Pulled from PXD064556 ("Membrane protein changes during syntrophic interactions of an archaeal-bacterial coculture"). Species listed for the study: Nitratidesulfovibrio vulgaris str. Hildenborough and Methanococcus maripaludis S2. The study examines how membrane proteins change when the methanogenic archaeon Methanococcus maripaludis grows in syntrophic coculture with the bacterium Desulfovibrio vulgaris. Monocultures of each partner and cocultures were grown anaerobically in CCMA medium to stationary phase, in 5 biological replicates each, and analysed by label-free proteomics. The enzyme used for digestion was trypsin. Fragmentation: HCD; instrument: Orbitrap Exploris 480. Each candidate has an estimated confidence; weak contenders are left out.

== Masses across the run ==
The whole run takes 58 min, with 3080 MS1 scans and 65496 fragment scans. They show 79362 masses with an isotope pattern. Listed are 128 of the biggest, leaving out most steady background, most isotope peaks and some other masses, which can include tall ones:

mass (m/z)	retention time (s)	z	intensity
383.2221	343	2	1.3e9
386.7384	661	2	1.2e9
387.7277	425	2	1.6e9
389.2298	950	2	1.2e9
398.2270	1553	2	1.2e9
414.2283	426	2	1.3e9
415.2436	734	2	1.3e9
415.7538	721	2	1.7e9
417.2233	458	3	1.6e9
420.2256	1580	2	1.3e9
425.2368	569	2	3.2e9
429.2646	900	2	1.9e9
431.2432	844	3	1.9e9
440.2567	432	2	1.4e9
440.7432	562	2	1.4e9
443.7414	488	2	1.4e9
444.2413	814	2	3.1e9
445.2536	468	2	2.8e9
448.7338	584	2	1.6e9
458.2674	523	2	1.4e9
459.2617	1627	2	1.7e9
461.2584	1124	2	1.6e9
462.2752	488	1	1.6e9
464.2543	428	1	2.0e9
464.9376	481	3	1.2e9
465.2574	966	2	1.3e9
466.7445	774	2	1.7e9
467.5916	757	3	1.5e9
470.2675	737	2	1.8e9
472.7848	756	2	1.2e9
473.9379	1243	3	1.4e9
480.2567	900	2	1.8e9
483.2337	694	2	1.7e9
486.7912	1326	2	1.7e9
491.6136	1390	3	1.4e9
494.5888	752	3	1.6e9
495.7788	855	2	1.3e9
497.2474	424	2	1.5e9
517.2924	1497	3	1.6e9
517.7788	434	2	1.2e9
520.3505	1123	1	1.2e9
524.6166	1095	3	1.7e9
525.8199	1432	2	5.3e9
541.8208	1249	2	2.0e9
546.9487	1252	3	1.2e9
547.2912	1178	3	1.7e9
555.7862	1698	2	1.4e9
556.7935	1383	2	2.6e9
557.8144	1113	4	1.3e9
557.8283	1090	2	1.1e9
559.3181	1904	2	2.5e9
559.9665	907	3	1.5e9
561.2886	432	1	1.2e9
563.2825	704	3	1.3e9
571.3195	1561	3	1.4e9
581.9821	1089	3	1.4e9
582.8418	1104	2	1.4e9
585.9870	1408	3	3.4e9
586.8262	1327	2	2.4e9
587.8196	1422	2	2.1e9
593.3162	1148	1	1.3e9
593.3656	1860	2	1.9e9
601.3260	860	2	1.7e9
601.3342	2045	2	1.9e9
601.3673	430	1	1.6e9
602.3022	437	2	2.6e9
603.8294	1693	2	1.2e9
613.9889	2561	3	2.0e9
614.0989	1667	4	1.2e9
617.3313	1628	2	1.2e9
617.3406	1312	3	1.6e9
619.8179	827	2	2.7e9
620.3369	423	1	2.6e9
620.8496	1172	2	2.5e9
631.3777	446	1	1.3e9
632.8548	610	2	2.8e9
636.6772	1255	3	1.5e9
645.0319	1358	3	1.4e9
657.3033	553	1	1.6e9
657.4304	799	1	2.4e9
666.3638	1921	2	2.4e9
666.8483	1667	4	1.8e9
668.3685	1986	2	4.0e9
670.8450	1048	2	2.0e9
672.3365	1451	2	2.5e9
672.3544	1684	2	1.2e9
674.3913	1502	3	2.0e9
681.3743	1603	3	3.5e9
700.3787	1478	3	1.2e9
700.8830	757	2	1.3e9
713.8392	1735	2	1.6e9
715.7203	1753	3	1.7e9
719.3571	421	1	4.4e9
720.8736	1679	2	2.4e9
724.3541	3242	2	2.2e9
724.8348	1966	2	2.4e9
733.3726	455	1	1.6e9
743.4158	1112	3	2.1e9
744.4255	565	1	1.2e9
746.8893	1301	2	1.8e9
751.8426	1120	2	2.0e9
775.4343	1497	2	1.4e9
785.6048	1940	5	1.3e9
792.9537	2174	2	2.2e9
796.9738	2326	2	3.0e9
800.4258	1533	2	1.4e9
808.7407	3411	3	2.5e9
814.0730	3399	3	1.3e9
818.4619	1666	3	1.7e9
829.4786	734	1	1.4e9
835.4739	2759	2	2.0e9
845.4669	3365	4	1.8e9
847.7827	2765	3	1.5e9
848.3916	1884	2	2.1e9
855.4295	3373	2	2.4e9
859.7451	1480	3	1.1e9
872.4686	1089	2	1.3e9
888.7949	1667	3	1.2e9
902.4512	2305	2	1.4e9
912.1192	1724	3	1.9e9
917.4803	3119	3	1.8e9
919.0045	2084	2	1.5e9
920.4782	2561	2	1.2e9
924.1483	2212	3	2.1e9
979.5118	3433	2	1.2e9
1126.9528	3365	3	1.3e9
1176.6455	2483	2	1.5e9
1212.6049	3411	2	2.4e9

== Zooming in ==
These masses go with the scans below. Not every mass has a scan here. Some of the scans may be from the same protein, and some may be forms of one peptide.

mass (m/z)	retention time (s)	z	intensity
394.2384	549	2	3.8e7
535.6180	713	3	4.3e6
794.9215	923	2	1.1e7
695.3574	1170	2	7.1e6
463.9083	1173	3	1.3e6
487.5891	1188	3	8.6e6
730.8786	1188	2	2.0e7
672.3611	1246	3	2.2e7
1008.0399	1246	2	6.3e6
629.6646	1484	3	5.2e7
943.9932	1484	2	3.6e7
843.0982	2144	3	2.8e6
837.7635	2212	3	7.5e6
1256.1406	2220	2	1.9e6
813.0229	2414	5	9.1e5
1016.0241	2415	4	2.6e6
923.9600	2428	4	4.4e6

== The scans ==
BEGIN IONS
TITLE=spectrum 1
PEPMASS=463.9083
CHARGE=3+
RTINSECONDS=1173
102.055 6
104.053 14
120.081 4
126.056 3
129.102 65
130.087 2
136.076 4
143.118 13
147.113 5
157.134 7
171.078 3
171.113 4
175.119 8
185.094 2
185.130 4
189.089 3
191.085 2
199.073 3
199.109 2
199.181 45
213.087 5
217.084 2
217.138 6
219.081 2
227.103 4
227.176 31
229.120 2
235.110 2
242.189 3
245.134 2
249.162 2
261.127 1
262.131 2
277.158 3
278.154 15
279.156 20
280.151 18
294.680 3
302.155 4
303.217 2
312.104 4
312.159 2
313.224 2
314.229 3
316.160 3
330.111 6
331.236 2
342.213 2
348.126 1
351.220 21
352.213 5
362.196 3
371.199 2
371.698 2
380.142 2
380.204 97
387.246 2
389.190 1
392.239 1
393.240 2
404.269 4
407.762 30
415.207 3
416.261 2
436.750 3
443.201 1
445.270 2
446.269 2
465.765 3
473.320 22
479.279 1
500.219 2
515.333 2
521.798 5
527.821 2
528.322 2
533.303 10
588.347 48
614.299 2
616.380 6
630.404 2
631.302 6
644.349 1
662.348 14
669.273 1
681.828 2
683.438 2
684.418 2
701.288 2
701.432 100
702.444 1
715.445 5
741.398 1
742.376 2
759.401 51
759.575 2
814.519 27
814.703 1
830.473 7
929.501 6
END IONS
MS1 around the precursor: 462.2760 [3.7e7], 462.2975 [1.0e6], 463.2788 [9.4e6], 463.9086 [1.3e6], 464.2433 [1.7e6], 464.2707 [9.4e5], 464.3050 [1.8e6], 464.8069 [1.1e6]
Peak annotations: 102.055 is a1; 104.053 is M immonium; 129.102 is y1-H2O; 130.087 is y1-NH3; 147.113 is y1; 189.089 is a2; 199.073 is b2-H2O; 217.084 is b2; 302.155 is internal MIG; 303.217 is y2; 330.111 is b3-H2O; 348.126 is b3; 371.199 is y6-H2O++; 380.204 is y6++; 404.269 is y3; 436.750 is y7++; 443.201 is b4-H2O; 500.219 is b5-H2O; 521.798 is y9++; 533.303 is y4; 631.302 is b6; 662.348 is y5; 741.398 is y6-H2O; 742.376 is y6-NH3; 759.401 is y6; 929.501 is y8
Candidate sequences:
1. ESMIGIPEETRK 0.99
Source protein: Glutamyl-tRNA(Gln) amidotransferase subunit E (gatE, Q6LXT2)
Looks chimeric with: ILIDGLKR, 2+, precursor 464.30. Ions: 175.119 is y1; 227.176 is b2; 473.320 is y4; 588.347 is y5; 701.432 is y6; 814.519 is y7

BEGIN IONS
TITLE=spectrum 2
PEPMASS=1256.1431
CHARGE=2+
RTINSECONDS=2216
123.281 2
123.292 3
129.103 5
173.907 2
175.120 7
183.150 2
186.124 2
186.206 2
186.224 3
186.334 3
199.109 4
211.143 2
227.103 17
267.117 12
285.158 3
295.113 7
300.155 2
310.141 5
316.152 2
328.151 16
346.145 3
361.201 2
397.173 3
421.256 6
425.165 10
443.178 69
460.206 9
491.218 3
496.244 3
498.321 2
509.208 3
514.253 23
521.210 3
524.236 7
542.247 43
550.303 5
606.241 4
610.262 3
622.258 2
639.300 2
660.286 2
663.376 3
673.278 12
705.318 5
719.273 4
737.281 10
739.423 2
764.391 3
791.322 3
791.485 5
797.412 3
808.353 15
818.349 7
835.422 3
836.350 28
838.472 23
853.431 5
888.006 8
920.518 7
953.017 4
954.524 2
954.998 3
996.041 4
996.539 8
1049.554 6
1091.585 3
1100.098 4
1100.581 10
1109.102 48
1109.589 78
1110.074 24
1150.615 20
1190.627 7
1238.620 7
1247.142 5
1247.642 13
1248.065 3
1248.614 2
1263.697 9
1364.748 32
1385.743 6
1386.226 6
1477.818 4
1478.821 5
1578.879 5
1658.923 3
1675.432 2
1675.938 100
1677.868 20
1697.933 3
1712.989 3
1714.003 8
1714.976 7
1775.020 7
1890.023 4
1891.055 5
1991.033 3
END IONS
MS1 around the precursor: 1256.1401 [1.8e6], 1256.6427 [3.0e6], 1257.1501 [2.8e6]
Peak annotations: 175.120 is y1; 199.109 is internal PT; 227.103 is internal PE; 267.117 is a2; 295.113 is b2; 310.141 is internal PET-H2O; 316.152 is internal TDV; 328.151 is internal PET; 421.256 is y3; 443.178 is internal PETD; 491.218 is internal YPET; 521.210 is b4; 542.247 is internal PETDV; 550.303 is y4; 622.258 is b5; 639.300 is internal PETDVP; 663.376 is y5; 719.273 is b6-H2O; 737.281 is b6; 739.423 is y12++; 791.485 is y6; 808.353 is a7; 818.349 is b7-H2O; 836.350 is b7; 838.472 is y14++; 888.006 is y15++; 920.518 is y7; 996.041 is y17++; 996.539 is y17++ 13C; 1049.554 is y8; 1100.098 is y19-H2O++; 1100.581 is y19-NH3++; 1109.102 is y19++; 1150.615 is y9; 1190.627 is y20++; 1247.142 is precursor-H2O++; 1247.642 is precursor-NH3++; 1263.697 is y10; 1364.748 is y11; 1477.818 is y12; 1478.821 is y12 13C; 1578.879 is y13; 1658.923 is y14-NH3; 1675.938 is y14; 1775.020 is y15; 1890.023 is y16
Candidate sequences:
1. MYPETDVPTITITEEKLEFVR 0.50
2. MYPETDVPTITITEEKIEFVR 0.50
Source protein: Glutamyl-tRNA(Gln) amidotransferase subunit E (gatE, Q6LXT2)

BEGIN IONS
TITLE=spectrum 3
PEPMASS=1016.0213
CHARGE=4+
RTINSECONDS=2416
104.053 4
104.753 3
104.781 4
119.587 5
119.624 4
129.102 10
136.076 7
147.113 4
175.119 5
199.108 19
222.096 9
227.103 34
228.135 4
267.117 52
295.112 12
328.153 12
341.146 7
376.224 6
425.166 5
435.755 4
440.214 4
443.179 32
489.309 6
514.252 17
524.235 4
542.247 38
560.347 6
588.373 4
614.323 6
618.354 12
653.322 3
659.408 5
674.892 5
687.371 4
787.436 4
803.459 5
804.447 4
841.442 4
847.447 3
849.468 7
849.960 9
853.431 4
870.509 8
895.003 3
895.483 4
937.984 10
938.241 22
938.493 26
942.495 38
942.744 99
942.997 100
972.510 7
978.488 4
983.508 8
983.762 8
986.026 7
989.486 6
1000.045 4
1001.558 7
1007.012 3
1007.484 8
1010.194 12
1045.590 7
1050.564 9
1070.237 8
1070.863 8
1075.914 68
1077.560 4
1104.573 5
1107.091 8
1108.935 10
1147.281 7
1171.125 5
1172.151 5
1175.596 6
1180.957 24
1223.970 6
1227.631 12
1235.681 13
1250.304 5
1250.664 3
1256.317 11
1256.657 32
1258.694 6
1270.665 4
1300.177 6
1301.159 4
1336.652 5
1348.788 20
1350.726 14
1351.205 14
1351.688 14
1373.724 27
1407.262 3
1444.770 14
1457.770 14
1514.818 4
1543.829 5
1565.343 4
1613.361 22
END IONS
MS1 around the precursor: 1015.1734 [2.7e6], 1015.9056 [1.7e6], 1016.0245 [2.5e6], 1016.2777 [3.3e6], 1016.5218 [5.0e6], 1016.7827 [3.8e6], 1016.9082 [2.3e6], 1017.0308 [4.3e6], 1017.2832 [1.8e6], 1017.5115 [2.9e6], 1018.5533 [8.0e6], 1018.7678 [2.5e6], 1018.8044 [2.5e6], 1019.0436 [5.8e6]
Peak annotations: 104.053 is M immonium; 136.076 is Y immonium; 175.119 is y1; 267.117 is a2; 295.112 is b2; 328.153 is internal PET; 435.755 is y7++; 443.179 is internal PETD; 542.247 is internal PETDV; 614.323 is y10++; 870.509 is y7; 938.493 is y23+++; 942.495 is y32++++; 942.744 is y32++++ 13C; 942.997 is y32++++ 13C2; 986.026 is y16++; 1001.558 is y8; 1050.564 is y17++; 1075.914 is y27+++; 1107.091 is y18++; 1108.935 is y28+++; 1147.281 is y29+++; 1171.125 is y19++; 1180.957 is y30+++; 1223.970 is y31+++; 1227.631 is y10; 1235.681 is y20++; 1256.317 is y32+++; 1256.657 is y32+++ 13C; 1300.177 is y21++; 1350.726 is y22++; 1407.262 is y23++; 1457.770 is y24++; 1613.361 is y27++
Candidate sequences:
1. MYPETDVPTITITEEKLEFVRNNLPEMPEEKLVR 0.50
2. MYPETDVPTITITEEKIEFVRNNLPEMPEEKLVR 0.50
Source protein: Glutamyl-tRNA(Gln) amidotransferase subunit E (gatE, Q6LXT2)
Looks chimeric with: VYLLVAPTASMVGAVQISGR, 2+, precursor 1016.58. Ions: 376.224 is b3; 489.309 is b4; 588.373 is b5; 659.408 is b6; 1373.724 is y14; 1543.829 is y16

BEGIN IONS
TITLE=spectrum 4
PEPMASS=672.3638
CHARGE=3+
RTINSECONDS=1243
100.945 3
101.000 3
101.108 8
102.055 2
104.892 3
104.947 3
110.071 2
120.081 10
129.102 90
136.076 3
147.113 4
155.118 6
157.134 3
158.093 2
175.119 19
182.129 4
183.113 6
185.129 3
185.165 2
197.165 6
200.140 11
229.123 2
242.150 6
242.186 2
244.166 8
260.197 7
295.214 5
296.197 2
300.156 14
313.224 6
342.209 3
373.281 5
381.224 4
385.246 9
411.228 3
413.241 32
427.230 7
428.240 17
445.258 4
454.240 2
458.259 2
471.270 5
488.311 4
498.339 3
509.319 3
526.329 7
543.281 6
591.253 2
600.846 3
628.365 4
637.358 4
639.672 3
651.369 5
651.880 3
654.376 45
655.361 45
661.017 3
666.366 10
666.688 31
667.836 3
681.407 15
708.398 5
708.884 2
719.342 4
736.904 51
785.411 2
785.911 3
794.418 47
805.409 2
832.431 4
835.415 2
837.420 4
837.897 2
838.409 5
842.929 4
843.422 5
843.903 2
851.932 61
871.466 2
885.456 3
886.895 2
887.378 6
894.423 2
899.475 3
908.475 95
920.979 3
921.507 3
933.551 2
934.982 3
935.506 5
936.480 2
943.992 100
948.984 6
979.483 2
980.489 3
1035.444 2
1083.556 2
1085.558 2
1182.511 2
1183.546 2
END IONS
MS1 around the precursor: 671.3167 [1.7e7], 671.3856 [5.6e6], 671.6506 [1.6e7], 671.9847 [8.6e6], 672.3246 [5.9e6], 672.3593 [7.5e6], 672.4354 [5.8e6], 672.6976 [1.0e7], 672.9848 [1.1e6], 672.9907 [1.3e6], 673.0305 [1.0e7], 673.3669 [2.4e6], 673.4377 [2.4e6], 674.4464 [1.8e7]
Peak annotations: 101.108 is a1; 136.076 is Y immonium; 157.134 is internal AL-CO; 158.093 is y1-NH3; 175.119 is y1; 182.129 is b2-H2O; 183.113 is b2-NH3; 185.129 is internal AL; 200.140 is b2; 295.214 is b3-H2O; 296.197 is b3-NH3; 300.156 is internal ALD; 313.224 is b3; 411.228 is b4-NH3; 454.240 is y5-NH3; 471.270 is y5; 543.281 is b5; 600.846 is y11++; 651.369 is y12++; 666.366 is precursor-H2O+++; 666.688 is precursor-NH3+++; 667.836 is b12++; 681.407 is y7; 708.398 is y13++; 736.904 is y14++; 785.411 is y15-H2O++; 785.911 is y15-NH3++; 794.418 is y15++; 842.929 is y16-H2O++; 843.422 is y16-NH3++; 851.932 is y16++; 885.456 is b17++; 899.475 is y17-H2O++; 908.475 is y17++; 920.979 is b18++; 934.982 is y18-H2O++; 943.992 is y18++
Candidate sequences:
1. KALDDGNTSYLRPLPGAAR 0.99
Source protein: Glutamyl-tRNA(Gln) amidotransferase subunit E (gatE, Q6LXT2)

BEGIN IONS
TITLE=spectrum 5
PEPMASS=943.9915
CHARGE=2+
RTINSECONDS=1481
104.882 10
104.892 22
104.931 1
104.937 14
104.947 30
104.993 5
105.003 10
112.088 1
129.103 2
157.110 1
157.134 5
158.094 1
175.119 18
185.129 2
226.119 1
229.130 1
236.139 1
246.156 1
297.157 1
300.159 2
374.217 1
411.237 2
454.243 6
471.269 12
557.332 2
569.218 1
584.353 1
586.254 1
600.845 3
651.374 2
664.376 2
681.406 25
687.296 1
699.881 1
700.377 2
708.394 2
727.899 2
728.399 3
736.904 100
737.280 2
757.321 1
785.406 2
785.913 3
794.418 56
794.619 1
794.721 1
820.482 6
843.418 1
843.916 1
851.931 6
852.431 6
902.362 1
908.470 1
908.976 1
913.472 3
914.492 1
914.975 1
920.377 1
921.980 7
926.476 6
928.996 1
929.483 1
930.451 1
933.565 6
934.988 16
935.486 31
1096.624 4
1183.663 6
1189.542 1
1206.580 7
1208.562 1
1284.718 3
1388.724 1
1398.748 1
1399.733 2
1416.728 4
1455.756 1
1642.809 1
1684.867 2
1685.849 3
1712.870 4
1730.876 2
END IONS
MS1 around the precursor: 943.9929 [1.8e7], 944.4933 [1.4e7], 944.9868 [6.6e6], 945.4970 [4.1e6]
Compared with scan 4, the neutral mass is about 128.10 Da lighter. The peaks in common include scan 4's y7, y11++, y12++, y13++, y14++, y15++, y16++ and y17++. Shifted by that mass: scan 4's b3 to 185.129 (b2 here).
Peak annotations: 112.088 is R-NH3 immonium; 157.110 is y1-H2O; 157.134 is a2; 158.094 is y1-NH3; 175.119 is y1; 185.129 is b2; 226.119 is internal PGA; 229.130 is y2-NH3; 246.156 is y2; 297.157 is internal PGAA; 300.159 is b3; 374.217 is y4; 454.243 is y5-NH3; 471.269 is y5; 557.332 is y10++; 569.218 is b6-NH3; 584.353 is y6; 586.254 is b6; 600.845 is y11++; 651.374 is y12++; 664.376 is y7-NH3; 681.406 is y7; 687.296 is b7; 699.881 is y13-NH3++; 700.377 is y13-NH3++ 13C; 708.394 is y13++; 727.899 is y14-H2O++; 736.904 is y14++; 785.406 is y15-H2O++; 785.913 is y15-H2O++ 13C; 794.418 is y15++; 820.482 is y8-NH3; 843.418 is y16-NH3++; 843.916 is y16-NH3++ 13C; 851.931 is y16++; 852.431 is y16++ 13C; 908.470 is y17++; 908.976 is y17++ 13C; 933.565 is y9-NH3; 934.988 is precursor-H2O++; 935.486 is precursor-NH3++; 1096.624 is y10-NH3; 1183.663 is y11-NH3; 1189.542 is b11-NH3; 1206.580 is b11; 1284.718 is y12-NH3; 1388.724 is a13; 1398.748 is y13-NH3; 1416.728 is b13; 1684.867 is a17; 1712.870 is b17
Candidate sequences:
1. ALDDGNTSYLRPLPGAAR 0.99
Source protein: Glutamyl-tRNA(Gln) amidotransferase subunit E (gatE, Q6LXT2)

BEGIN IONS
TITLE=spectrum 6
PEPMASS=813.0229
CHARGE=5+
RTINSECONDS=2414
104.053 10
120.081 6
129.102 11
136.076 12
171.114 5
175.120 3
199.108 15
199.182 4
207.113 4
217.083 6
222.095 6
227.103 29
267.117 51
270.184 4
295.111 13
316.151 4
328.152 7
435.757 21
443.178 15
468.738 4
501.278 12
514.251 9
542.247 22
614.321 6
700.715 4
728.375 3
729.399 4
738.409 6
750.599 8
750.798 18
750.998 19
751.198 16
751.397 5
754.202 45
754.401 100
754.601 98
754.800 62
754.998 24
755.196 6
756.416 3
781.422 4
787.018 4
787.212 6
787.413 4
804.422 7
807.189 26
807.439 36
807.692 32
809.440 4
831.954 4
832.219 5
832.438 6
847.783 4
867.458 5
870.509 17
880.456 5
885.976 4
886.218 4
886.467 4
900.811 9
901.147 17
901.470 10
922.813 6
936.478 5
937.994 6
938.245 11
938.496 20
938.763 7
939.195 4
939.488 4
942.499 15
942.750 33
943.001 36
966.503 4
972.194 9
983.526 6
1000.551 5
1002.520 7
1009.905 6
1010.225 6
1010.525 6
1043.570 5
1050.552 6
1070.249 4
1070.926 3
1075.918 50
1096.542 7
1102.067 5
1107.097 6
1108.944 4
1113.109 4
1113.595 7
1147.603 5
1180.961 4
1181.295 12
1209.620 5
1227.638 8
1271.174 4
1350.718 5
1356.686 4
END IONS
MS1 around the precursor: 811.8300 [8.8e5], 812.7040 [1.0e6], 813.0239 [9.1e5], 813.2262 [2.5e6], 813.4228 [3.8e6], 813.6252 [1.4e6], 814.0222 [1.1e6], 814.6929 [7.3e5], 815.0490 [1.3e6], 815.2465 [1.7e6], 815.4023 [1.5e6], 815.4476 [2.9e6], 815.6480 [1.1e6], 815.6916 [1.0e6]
Peak annotations: 104.053 is M immonium; 120.081 is F immonium; 136.076 is Y immonium; 175.120 is y1; 267.117 is a2; 295.111 is b2; 316.151 is internal TDV; 328.152 is internal PET; 435.757 is y7++; 443.178 is internal PETD; 501.278 is y8++; 542.247 is internal PETDV; 614.321 is y10++; 700.715 is y17+++; 738.409 is y18+++; 754.202 is y32^5; 754.401 is y32^5 13C; 754.601 is y32^5 13C2; 754.800 is y32^5 13C3; 756.416 is y6-NH3; 870.509 is y7; 900.811 is y22+++; 901.147 is y22+++ 13C; 938.496 is y23+++; 972.194 is y24+++; 983.526 is y8-H2O; 1043.570 is y26+++; 1050.552 is y17++; 1075.918 is y27+++; 1107.097 is y18++; 1108.944 is y28+++; 1180.961 is y30+++; 1181.295 is y30+++ 13C; 1209.620 is y10-H2O; 1227.638 is y10; 1350.718 is y22++
Candidate sequences:
1. MYPETDVPTITITEEKLEFVRNNLPEMPEEKLVR 0.45
2. MYPETDVPTITITEEKIEFVRNNLPEMPEEKLVR 0.45
Source protein: Glutamyl-tRNA(Gln) amidotransferase subunit E (gatE, Q6LXT2)

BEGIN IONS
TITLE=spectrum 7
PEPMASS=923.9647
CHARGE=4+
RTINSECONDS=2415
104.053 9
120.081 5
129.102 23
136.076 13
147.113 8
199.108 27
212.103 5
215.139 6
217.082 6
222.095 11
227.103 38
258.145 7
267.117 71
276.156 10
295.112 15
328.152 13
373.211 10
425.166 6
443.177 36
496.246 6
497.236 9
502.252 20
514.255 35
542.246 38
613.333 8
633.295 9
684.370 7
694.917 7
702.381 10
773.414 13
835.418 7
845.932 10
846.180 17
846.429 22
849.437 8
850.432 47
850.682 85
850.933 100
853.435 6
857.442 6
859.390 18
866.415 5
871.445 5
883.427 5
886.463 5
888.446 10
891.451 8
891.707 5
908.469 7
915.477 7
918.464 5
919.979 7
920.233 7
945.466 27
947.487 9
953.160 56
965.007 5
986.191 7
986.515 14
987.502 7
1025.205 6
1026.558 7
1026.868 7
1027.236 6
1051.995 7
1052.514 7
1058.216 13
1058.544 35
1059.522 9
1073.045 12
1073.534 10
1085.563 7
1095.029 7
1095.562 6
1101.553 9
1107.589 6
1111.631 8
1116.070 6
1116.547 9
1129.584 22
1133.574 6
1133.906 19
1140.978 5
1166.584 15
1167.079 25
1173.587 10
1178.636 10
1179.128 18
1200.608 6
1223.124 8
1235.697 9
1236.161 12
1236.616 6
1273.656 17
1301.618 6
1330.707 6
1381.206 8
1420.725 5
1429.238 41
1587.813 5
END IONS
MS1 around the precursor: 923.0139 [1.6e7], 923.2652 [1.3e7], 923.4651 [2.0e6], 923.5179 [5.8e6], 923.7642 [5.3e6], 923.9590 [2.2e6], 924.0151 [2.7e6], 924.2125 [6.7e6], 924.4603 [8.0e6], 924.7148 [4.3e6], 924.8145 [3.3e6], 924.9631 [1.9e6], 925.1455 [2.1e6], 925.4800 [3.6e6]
Peak annotations: 104.053 is M immonium; 120.081 is F immonium; 129.102 is y1-H2O; 136.076 is Y immonium; 147.113 is y1; 258.145 is y2-H2O; 267.117 is a2; 276.156 is y2; 295.112 is b2; 328.152 is internal PET; 443.177 is internal PETD; 502.252 is y4; 542.246 is internal PETDV; 633.295 is y5; 849.437 is y21+++; 850.432 is y29++++; 850.682 is y29++++ 13C; 850.933 is y29++++ 13C2; 859.390 is y7; 866.415 is y14++; 953.160 is y24+++; 986.191 is y25+++; 1058.216 is y27+++; 1058.544 is y27+++ 13C; 1116.070 is y18++; 1133.574 is y29+++; 1133.906 is y29+++ 13C; 1166.584 is y19++; 1167.079 is y19++ 13C; 1223.124 is y20++; 1273.656 is y21++; 1420.725 is y24-NH3++; 1429.238 is y24++
Candidate sequences:
1. MYPETDVPTITITEEKLEFVRNNLPEMPEEK 0.45
2. MYPETDVPTITITEEKIEFVRNNLPEMPEEK 0.45
Source protein: Glutamyl-tRNA(Gln) amidotransferase subunit E (gatE, Q6LXT2)

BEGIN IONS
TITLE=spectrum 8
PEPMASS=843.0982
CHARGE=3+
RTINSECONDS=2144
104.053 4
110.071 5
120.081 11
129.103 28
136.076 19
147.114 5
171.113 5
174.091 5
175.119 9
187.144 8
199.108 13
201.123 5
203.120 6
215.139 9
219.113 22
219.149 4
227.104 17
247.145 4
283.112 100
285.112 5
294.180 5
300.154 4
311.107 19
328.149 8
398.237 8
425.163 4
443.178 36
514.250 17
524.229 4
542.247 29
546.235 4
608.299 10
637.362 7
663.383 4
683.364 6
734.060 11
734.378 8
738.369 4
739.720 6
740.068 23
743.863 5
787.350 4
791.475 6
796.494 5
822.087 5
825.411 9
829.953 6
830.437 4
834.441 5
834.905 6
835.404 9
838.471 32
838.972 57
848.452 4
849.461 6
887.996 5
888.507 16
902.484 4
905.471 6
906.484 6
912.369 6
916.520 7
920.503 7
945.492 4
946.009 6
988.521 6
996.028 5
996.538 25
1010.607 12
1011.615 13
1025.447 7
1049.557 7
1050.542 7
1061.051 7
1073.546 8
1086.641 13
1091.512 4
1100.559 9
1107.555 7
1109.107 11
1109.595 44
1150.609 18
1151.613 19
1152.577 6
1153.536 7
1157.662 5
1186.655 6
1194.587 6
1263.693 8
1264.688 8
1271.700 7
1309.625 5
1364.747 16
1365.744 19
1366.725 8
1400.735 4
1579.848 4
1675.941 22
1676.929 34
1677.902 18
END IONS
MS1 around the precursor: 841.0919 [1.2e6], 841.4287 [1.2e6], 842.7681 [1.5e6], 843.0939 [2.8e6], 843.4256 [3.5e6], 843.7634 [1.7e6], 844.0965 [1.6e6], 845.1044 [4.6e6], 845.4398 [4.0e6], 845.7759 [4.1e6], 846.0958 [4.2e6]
Peak annotations: 104.053 is M immonium; 120.081 is F immonium; 136.076 is Y immonium; 175.119 is y1; 283.112 is a2; 311.107 is b2; 328.149 is internal PET; 443.178 is internal PETD; 542.247 is internal PETDV; 663.383 is y5; 739.720 is y19+++; 791.475 is y6; 829.953 is y14-NH3++; 838.471 is y14++; 838.972 is y14++ 13C; 887.996 is y15++; 920.503 is y7; 996.028 is y17++; 1049.557 is y8; 1100.559 is y19-NH3++; 1109.107 is y19++; 1150.609 is y9; 1151.613 is y9 13C; 1263.693 is y10; 1264.688 is y10 13C; 1364.747 is y11; 1365.744 is y11 13C; 1675.941 is y14
Candidate sequences:
1. M[Oxidation]YPETDVPTITITEEKLEFVR 0.50
2. M[Oxidation]YPETDVPTITITEEKIEFVR 0.50
Source protein: Glutamyl-tRNA(Gln) amidotransferase subunit E (gatE, Q6LXT2)

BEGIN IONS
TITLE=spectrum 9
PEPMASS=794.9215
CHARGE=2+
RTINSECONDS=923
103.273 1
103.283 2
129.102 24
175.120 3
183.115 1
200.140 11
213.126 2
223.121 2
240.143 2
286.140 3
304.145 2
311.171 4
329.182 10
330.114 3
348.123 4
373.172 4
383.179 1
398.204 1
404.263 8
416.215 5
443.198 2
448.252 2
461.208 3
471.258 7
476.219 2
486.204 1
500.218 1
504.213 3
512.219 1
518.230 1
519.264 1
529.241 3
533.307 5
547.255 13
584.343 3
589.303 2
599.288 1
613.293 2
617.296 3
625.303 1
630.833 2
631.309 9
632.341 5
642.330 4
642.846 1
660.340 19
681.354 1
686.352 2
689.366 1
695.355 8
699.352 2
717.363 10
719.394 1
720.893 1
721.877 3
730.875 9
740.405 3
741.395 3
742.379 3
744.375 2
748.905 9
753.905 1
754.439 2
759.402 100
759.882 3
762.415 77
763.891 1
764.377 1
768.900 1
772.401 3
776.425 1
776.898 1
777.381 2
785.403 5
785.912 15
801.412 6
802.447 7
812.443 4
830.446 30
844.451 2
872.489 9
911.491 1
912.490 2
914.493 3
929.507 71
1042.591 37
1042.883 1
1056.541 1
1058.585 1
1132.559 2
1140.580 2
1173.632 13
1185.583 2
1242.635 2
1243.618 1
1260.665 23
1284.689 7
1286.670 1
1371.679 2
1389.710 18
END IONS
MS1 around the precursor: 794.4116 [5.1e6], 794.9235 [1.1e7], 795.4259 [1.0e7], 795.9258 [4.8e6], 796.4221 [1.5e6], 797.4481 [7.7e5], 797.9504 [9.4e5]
Compared with scan 1, the neutral mass is about 199.13 Da heavier. Shared peaks include scan 1's y3, y4, y6 and y8. Moved by the same mass: scan 1's b2 to 416.215 (b4 here), b3 to 547.255 (b5 here), b6 to 830.446 (b8 here).
Peak annotations: 129.102 is y1-H2O; 183.115 is b2-NH3; 200.140 is b2; 311.171 is b3-H2O; 329.182 is b3; 330.114 is internal ESM-H2O; 348.123 is internal ESM; 398.204 is b4-H2O; 404.263 is y3; 416.215 is b4; 461.208 is internal ESMI; 476.219 is internal KESM; 519.264 is a5; 529.241 is b5-H2O; 533.307 is y4; 547.255 is b5; 613.293 is internal PEETR; 630.833 is y11++; 632.341 is a6; 642.330 is b6-H2O; 660.340 is b6; 686.352 is y12-H2O++; 689.366 is a7; 695.355 is y12++; 699.352 is b7-H2O; 717.363 is b7; 721.877 is b13++; 741.395 is y6-H2O; 742.379 is y6-NH3; 759.402 is y6; 785.912 is precursor-H2O++; 802.447 is a8; 830.446 is b8; 872.489 is y7; 911.491 is y8-H2O; 929.507 is y8; 1042.591 is y9; 1056.541 is b10; 1173.632 is y10; 1185.583 is b11; 1260.665 is y11; 1389.710 is y12
Candidate sequences:
1. AKESMIGIPEETRK 0.99
Source protein: Glutamyl-tRNA(Gln) amidotransferase subunit E (gatE, Q6LXT2)

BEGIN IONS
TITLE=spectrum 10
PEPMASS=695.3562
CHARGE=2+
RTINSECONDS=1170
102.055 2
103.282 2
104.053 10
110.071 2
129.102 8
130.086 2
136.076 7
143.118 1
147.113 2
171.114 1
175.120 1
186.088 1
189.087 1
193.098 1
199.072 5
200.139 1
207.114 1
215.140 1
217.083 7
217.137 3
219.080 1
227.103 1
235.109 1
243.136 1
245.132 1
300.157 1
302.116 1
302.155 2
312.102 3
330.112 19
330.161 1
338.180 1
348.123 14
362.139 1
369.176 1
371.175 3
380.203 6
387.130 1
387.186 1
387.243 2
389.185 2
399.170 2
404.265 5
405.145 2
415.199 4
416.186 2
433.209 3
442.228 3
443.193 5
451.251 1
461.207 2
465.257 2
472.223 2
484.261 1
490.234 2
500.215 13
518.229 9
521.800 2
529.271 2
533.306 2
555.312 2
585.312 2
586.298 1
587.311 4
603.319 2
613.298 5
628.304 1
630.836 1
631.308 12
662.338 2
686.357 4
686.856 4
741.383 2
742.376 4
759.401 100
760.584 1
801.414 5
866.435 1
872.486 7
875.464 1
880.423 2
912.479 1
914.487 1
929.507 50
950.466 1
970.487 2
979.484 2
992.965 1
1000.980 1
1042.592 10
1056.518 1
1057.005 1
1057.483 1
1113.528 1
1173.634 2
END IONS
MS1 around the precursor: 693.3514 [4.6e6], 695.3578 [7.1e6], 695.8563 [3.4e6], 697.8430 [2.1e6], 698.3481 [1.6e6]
The same neutral mass as scan 1, in a different charge state and at about the same time. Recurring here: scan 1's b6, y1, y3, y4, y6, y6++, y8 and y9++.
Peak annotations: 102.055 is a1; 104.053 is M immonium; 129.102 is y1-H2O; 130.086 is y1-NH3; 143.118 is internal IG-CO; 147.113 is y1; 171.114 is internal IG; 189.087 is a2; 199.072 is b2-H2O; 217.083 is b2; 217.137 is internal MI-CO; 219.080 is internal SM; 227.103 is internal PE; 245.132 is internal MI; 302.155 is internal MIG; 330.112 is b3-H2O; 348.123 is b3; 380.203 is y6++; 389.185 is internal SMIG; 404.265 is y3; 433.209 is a4; 443.193 is b4-H2O; 461.207 is b4; 465.257 is y8++; 490.234 is a5; 500.215 is b5-H2O; 518.229 is b5; 521.800 is y9++; 533.306 is y4; 603.319 is a6; 613.298 is b6-H2O; 630.836 is y11++; 631.308 is b6; 686.357 is precursor-H2O++; 686.856 is precursor-H2O++ 13C; 742.376 is y6-NH3; 759.401 is y6; 872.486 is y7; 912.479 is y8-NH3; 929.507 is y8; 1042.592 is y9; 1173.634 is y10
Candidate sequences:
1. ESMIGIPEETRK 0.99
Source protein: Glutamyl-tRNA(Gln) amidotransferase subunit E (gatE, Q6LXT2)

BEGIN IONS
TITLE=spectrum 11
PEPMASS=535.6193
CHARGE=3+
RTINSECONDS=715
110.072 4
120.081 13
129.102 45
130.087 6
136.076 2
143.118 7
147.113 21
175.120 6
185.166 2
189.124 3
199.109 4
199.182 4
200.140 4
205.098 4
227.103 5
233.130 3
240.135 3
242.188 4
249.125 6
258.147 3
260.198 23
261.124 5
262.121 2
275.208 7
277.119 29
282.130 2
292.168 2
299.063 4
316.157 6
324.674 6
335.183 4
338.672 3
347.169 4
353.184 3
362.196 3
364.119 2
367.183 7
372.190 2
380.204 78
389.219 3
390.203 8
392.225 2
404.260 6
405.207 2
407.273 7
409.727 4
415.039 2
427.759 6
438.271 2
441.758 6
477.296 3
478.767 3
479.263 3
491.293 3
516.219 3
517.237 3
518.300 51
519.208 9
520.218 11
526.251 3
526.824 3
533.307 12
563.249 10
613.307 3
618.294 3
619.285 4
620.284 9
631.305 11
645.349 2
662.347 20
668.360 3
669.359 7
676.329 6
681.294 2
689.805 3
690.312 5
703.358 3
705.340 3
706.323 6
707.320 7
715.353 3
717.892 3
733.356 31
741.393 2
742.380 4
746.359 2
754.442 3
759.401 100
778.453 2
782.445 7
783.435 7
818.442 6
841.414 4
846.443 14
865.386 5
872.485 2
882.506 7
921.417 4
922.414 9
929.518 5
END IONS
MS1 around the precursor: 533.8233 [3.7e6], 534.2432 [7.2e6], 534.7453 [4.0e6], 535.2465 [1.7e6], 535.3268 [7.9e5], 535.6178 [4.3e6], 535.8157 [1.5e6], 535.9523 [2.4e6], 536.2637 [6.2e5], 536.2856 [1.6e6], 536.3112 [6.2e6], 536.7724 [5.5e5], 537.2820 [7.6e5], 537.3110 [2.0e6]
Compared with scan 9, the neutral mass is about 16.01 Da heavier. Shared peaks include that scan's b2, y3, y4, y6, y7 and y8. Moved by the same mass, divided by the ion's charge: scan 9's b5 to 563.249, b7 to 733.356, b8 to 846.443, y12++ to 703.358.
Peak annotations: 129.102 is y1-H2O; 130.087 is y1-NH3; 147.113 is y1; 199.109 is internal PE-CO; 200.140 is b2; 227.103 is internal PE; 258.147 is y4-H2O++; 282.130 is b5++; 338.672 is b6++; 364.119 is internal ESM[Oxidation]; 367.183 is b7++; 380.204 is y6++; 404.260 is y3; 533.307 is y4; 563.249 is b5; 662.347 is y5; 669.359 is b7-CH4SO; 676.329 is b6; 703.358 is y12++; 715.353 is b7-H2O; 733.356 is b7; 741.393 is y6-H2O; 742.380 is y6-NH3; 759.401 is y6; 782.445 is b8-CH4SO; 818.442 is a8; 846.443 is b8; 872.485 is y7; 929.518 is y8
Candidate sequences:
1. AKESM[Oxidation]IGIPEETRK 0.99
Source protein: Glutamyl-tRNA(Gln) amidotransferase subunit E (gatE, Q6LXT2)

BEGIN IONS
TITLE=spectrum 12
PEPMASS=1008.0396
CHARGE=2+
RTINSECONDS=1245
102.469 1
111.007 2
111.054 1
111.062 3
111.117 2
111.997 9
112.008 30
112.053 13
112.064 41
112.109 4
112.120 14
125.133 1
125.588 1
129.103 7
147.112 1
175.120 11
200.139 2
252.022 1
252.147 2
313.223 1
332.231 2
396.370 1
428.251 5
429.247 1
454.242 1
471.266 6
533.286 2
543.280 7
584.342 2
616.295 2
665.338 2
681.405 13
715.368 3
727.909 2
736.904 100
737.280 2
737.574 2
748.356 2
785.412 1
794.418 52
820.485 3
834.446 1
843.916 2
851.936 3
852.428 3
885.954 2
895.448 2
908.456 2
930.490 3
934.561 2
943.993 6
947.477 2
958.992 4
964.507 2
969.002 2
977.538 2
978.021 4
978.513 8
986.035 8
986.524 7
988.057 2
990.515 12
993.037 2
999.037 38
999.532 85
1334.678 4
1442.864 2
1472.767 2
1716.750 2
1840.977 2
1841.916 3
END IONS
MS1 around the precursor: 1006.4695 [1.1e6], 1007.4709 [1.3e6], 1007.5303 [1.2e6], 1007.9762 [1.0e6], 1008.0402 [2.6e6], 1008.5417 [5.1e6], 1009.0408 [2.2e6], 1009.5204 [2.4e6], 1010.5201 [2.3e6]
The same neutral mass as scan 4, at another charge and at about the same time. Shared peaks include that scan's y1, y5, y7, y14++, y15++, y16++, y17++ and y18++.
Peak annotations: 175.120 is y1; 200.139 is b2; 313.223 is b3; 428.251 is b4; 454.242 is y5-NH3; 471.266 is y5; 543.280 is b5; 584.342 is y6; 681.405 is y7; 727.909 is y14-H2O++; 736.904 is y14++; 785.412 is y15-H2O++; 794.418 is y15++; 820.485 is y8-NH3; 851.936 is y16++; 908.456 is y17++; 943.993 is y18++; 999.037 is precursor-H2O++; 999.532 is precursor-NH3++; 1334.678 is b12; 1840.977 is b18
Candidate sequences:
1. KALDDGNTSYLRPLPGAAR 0.99
Source protein: Glutamyl-tRNA(Gln) amidotransferase subunit E (gatE, Q6LXT2)

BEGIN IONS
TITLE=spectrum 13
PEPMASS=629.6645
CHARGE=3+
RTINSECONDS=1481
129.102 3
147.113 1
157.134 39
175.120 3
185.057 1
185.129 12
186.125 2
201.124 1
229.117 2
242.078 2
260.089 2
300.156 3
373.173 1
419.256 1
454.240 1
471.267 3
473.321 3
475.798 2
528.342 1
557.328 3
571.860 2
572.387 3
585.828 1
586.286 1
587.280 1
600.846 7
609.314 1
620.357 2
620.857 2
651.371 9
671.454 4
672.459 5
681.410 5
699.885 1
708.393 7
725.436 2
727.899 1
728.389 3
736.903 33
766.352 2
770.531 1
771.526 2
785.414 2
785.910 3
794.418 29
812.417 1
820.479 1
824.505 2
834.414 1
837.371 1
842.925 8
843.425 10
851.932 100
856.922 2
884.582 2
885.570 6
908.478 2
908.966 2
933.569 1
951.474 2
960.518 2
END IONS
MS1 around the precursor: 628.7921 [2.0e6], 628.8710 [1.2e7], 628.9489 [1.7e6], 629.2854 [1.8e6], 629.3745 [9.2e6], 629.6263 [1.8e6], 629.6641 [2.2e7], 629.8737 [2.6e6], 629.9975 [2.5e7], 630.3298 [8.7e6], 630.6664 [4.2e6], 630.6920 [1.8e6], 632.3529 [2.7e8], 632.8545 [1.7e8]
Same neutral mass as scan 5, in a different charge state and at about the same time. The peaks in common include scan 5's y10++, y11++, y12++, y13++, y14++, y15++, y16++ and y17++.
Peak annotations: 157.134 is a2; 175.120 is y1; 185.129 is b2; 201.124 is internal LD-CO; 229.117 is internal LD; 300.156 is b3; 419.256 is y8++; 454.240 is y5-NH3; 471.267 is y5; 475.798 is y9++; 557.328 is y10++; 600.846 is y11++; 651.371 is y12++; 681.410 is y7; 699.885 is y13-NH3++; 708.393 is y13++; 727.899 is y14-H2O++; 728.389 is y14-NH3++; 736.903 is y14++; 785.414 is y15-H2O++; 785.910 is y15-H2O++ 13C; 794.418 is y15++; 812.417 is b16-H2O++; 820.479 is y8-NH3; 842.925 is y16-H2O++; 843.425 is y16-NH3++; 851.932 is y16++; 908.478 is y17++; 933.569 is y9-NH3
Candidate sequences:
1. ALDDGNTSYLRPLPGAAR 0.99
Source protein: Glutamyl-tRNA(Gln) amidotransferase subunit E (gatE, Q6LXT2)
Looks chimeric with: DSGLNVVVGLRK, 2+, precursor 628.87. Ions: 147.113 is y1; 260.089 is b3; 373.173 is b4; 473.321 is y4; 572.387 is y5; 586.286 is b6; 671.454 is y6; 770.531 is y7

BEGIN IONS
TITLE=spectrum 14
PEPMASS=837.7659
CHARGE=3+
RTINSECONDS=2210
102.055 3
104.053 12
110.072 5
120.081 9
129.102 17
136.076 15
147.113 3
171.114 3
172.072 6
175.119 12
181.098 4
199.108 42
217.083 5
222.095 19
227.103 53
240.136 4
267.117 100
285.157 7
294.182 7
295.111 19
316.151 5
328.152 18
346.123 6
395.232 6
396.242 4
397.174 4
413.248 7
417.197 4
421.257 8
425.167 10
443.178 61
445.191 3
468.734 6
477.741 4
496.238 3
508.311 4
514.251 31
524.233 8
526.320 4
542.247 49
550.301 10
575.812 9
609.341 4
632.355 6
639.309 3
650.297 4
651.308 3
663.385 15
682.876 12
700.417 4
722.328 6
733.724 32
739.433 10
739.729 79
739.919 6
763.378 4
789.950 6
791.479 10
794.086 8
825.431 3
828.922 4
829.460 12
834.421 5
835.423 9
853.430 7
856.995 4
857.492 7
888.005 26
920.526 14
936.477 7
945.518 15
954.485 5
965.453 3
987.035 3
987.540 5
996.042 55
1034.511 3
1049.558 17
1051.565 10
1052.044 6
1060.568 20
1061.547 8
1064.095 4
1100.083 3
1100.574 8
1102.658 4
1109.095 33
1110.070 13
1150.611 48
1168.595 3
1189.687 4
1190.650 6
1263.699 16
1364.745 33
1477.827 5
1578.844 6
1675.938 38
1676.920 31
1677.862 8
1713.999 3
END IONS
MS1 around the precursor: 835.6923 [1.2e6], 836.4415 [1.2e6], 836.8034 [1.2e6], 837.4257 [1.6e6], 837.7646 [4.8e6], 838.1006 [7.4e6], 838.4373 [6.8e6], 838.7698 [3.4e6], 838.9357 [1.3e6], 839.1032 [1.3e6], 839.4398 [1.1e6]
Peak annotations: 102.055 is E immonium; 104.053 is M immonium; 120.081 is F immonium; 136.076 is Y immonium; 171.114 is internal PT-CO; 175.119 is y1; 181.098 is internal PT-H2O; 199.108 is internal PT; 217.083 is internal TD; 227.103 is internal PE; 267.117 is a2; 295.111 is b2; 316.151 is internal TDV; 328.152 is internal PET; 346.123 is internal ETD; 396.242 is y6++; 421.257 is y3; 443.178 is internal PETD; 445.191 is internal ETDV; 542.247 is internal PETDV; 550.301 is y4; 575.812 is y9++; 632.355 is y10++; 663.385 is y5; 682.876 is y11++; 739.729 is y19+++; 789.950 is y13++; 791.479 is y6; 794.086 is y20+++; 829.460 is y14-H2O++; 888.005 is y15++; 920.526 is y7; 945.518 is y16++; 987.035 is y17-H2O++; 987.540 is y17-NH3++; 996.042 is y17++; 1049.558 is y8; 1051.565 is y18-H2O++; 1052.044 is y18-NH3++; 1060.568 is y18++; 1100.083 is y19-H2O++; 1100.574 is y19-NH3++; 1109.095 is y19++; 1150.611 is y9; 1263.699 is y10; 1364.745 is y11; 1477.827 is y12; 1675.938 is y14
Candidate sequences:
1. MYPETDVPTITITEEKLEFVR 0.50
2. MYPETDVPTITITEEKIEFVR 0.50
Source protein: Glutamyl-tRNA(Gln) amidotransferase subunit E (gatE, Q6LXT2)

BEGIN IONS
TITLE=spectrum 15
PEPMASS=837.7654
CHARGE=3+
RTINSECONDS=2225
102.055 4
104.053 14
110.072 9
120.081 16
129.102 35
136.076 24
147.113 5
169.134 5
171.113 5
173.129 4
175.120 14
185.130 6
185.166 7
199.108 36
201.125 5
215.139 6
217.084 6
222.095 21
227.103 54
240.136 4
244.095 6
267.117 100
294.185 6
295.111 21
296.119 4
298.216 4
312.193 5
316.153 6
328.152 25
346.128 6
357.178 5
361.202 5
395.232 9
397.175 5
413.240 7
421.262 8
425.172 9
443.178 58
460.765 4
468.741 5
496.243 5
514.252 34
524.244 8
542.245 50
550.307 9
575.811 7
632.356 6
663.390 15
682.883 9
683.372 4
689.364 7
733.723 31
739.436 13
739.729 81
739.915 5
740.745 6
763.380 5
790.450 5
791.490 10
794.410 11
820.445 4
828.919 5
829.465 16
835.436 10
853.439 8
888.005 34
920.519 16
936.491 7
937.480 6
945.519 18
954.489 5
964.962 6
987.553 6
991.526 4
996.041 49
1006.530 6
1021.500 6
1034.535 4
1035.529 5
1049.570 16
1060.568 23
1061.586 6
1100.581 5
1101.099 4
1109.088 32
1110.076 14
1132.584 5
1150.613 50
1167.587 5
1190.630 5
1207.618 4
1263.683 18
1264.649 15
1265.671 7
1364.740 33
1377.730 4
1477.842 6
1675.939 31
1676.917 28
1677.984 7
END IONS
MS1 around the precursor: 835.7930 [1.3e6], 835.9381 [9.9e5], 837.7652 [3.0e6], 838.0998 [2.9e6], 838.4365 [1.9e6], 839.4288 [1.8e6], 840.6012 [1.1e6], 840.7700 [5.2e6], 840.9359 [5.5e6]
Peak annotations: 102.055 is E immonium; 104.053 is M immonium; 120.081 is F immonium; 136.076 is Y immonium; 171.113 is internal PT-CO; 175.120 is y1; 199.108 is internal PT; 215.139 is internal TI; 217.084 is internal TD; 227.103 is internal PE; 267.117 is a2; 294.185 is internal PTI-H2O; 295.111 is b2; 312.193 is internal PTI; 316.153 is internal TDV; 328.152 is internal PET; 346.128 is internal ETD; 413.240 is internal PTIT; 421.262 is y3; 443.178 is internal PETD; 460.765 is y7++; 542.245 is internal PETDV; 550.307 is y4; 575.811 is y9++; 632.356 is y10++; 663.390 is y5; 682.883 is y11++; 739.729 is y19+++; 791.490 is y6; 829.465 is y14-H2O++; 888.005 is y15++; 920.519 is y7; 945.519 is y16++; 996.041 is y17++; 1049.570 is y8; 1060.568 is y18++; 1100.581 is y19-NH3++; 1109.088 is y19++; 1132.584 is y9-H2O; 1150.613 is y9; 1190.630 is y20++; 1263.683 is y10; 1364.740 is y11; 1477.842 is y12; 1675.939 is y14
Candidate sequences:
1. MYPETDVPTITITEEKLEFVR 0.50
2. MYPETDVPTITITEEKIEFVR 0.50
Source protein: Glutamyl-tRNA(Gln) amidotransferase subunit E (gatE, Q6LXT2)

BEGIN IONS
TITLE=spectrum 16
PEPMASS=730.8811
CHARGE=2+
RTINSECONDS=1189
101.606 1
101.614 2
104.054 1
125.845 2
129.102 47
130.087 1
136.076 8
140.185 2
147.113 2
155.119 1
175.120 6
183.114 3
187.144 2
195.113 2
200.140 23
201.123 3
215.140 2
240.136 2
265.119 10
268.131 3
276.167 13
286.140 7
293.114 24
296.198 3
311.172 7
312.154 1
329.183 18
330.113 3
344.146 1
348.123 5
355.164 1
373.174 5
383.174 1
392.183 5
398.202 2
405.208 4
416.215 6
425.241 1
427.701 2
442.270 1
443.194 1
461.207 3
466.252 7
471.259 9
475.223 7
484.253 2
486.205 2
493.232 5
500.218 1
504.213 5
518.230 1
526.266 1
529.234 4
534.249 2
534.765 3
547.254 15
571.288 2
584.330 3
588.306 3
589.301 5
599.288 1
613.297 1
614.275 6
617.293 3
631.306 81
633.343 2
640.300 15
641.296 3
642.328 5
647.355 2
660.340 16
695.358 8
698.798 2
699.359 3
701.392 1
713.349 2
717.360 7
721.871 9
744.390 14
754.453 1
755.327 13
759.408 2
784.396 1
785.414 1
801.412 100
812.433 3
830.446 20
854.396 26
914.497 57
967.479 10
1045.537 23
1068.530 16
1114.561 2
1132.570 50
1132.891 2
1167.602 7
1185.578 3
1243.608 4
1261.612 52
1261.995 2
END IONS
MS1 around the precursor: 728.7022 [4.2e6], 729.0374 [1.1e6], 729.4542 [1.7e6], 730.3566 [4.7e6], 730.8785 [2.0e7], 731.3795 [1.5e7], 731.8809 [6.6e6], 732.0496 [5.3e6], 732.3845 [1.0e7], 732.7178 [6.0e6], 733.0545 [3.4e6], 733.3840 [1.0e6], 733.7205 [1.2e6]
Against scan 9, this peptide measures about 128.08 Da lighter. Recurring here: that scan's b2, b3, b4, b5, b6, b7, b8 and b11. Shifted by that mass: that scan's y6 to 631.306 (y5 here), y8 to 801.412 (y7 here), y9 to 914.497 (y8 here), y10 to 1045.537 (y9 here), y11 to 1132.570 (y10 here).
Peak annotations: 104.054 is M immonium; 175.120 is y1; 183.114 is b2-NH3; 200.140 is b2; 276.167 is y2; 311.172 is b3-H2O; 312.154 is b3-NH3; 329.183 is b3; 330.113 is internal ESM-H2O; 348.123 is internal ESM; 398.202 is b4-H2O; 405.208 is y3; 416.215 is b4; 461.207 is internal ESMI; 534.249 is y4; 547.254 is b5; 613.297 is y5-H2O; 614.275 is y5-NH3; 631.306 is y5; 642.328 is b6-H2O; 660.340 is b6; 695.358 is y12++; 717.360 is b7; 721.871 is precursor-H2O++; 744.390 is y6; 801.412 is y7; 812.433 is b8-H2O; 830.446 is b8; 914.497 is y8; 1045.537 is y9; 1114.561 is y10-H2O; 1132.570 is y10; 1185.578 is b11; 1243.608 is y11-H2O; 1261.612 is y11
Candidate sequences:
1. AKESMIGIPEETR 0.99
Source protein: Glutamyl-tRNA(Gln) amidotransferase subunit E (gatE, Q6LXT2)

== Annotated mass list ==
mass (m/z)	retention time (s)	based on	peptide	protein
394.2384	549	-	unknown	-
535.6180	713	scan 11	AKESM[Oxidation]IGIPEETRK	gatE
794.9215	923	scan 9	AKESMIGIPEETRK	gatE
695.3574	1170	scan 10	ESMIGIPEETRK	gatE
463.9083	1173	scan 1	ESMIGIPEETRK	gatE
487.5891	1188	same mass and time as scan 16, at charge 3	AKESMIGIPEETR	gatE
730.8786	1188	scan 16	AKESMIGIPEETR	gatE
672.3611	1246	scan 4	KALDDGNTSYLRPLPGAAR	gatE
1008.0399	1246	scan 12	KALDDGNTSYLRPLPGAAR	gatE
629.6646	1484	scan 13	ALDDGNTSYLRPLPGAAR	gatE
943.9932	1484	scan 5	ALDDGNTSYLRPLPGAAR	gatE
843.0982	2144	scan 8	M[Oxidation]YPETDVPTITITEEKLEFVR (I or L uncertain)	gatE
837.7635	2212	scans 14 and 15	MYPETDVPTITITEEKLEFVR (I or L uncertain)	gatE
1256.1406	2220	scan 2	MYPETDVPTITITEEKLEFVR (I or L uncertain)	gatE
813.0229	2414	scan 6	MYPETDVPTITITEEKLEFVRNNLPEMPEEKLVR (I or L uncertain)	gatE
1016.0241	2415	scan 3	MYPETDVPTITITEEKLEFVRNNLPEMPEEKLVR (I or L uncertain)	gatE
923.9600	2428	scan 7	MYPETDVPTITITEEKLEFVRNNLPEMPEEK (I or L uncertain)	gatE

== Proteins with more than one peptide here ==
- Scans 1, 2, 3, 4, 5, 6, 7, 8, 9, 10, 11, 12, 13, 14, 15 and 16: 8 peptides of Glutamyl-tRNA(Gln) amidotransferase subunit E (gatE, Q6LXT2). These scans cover residues 396-461 of its 631 residues.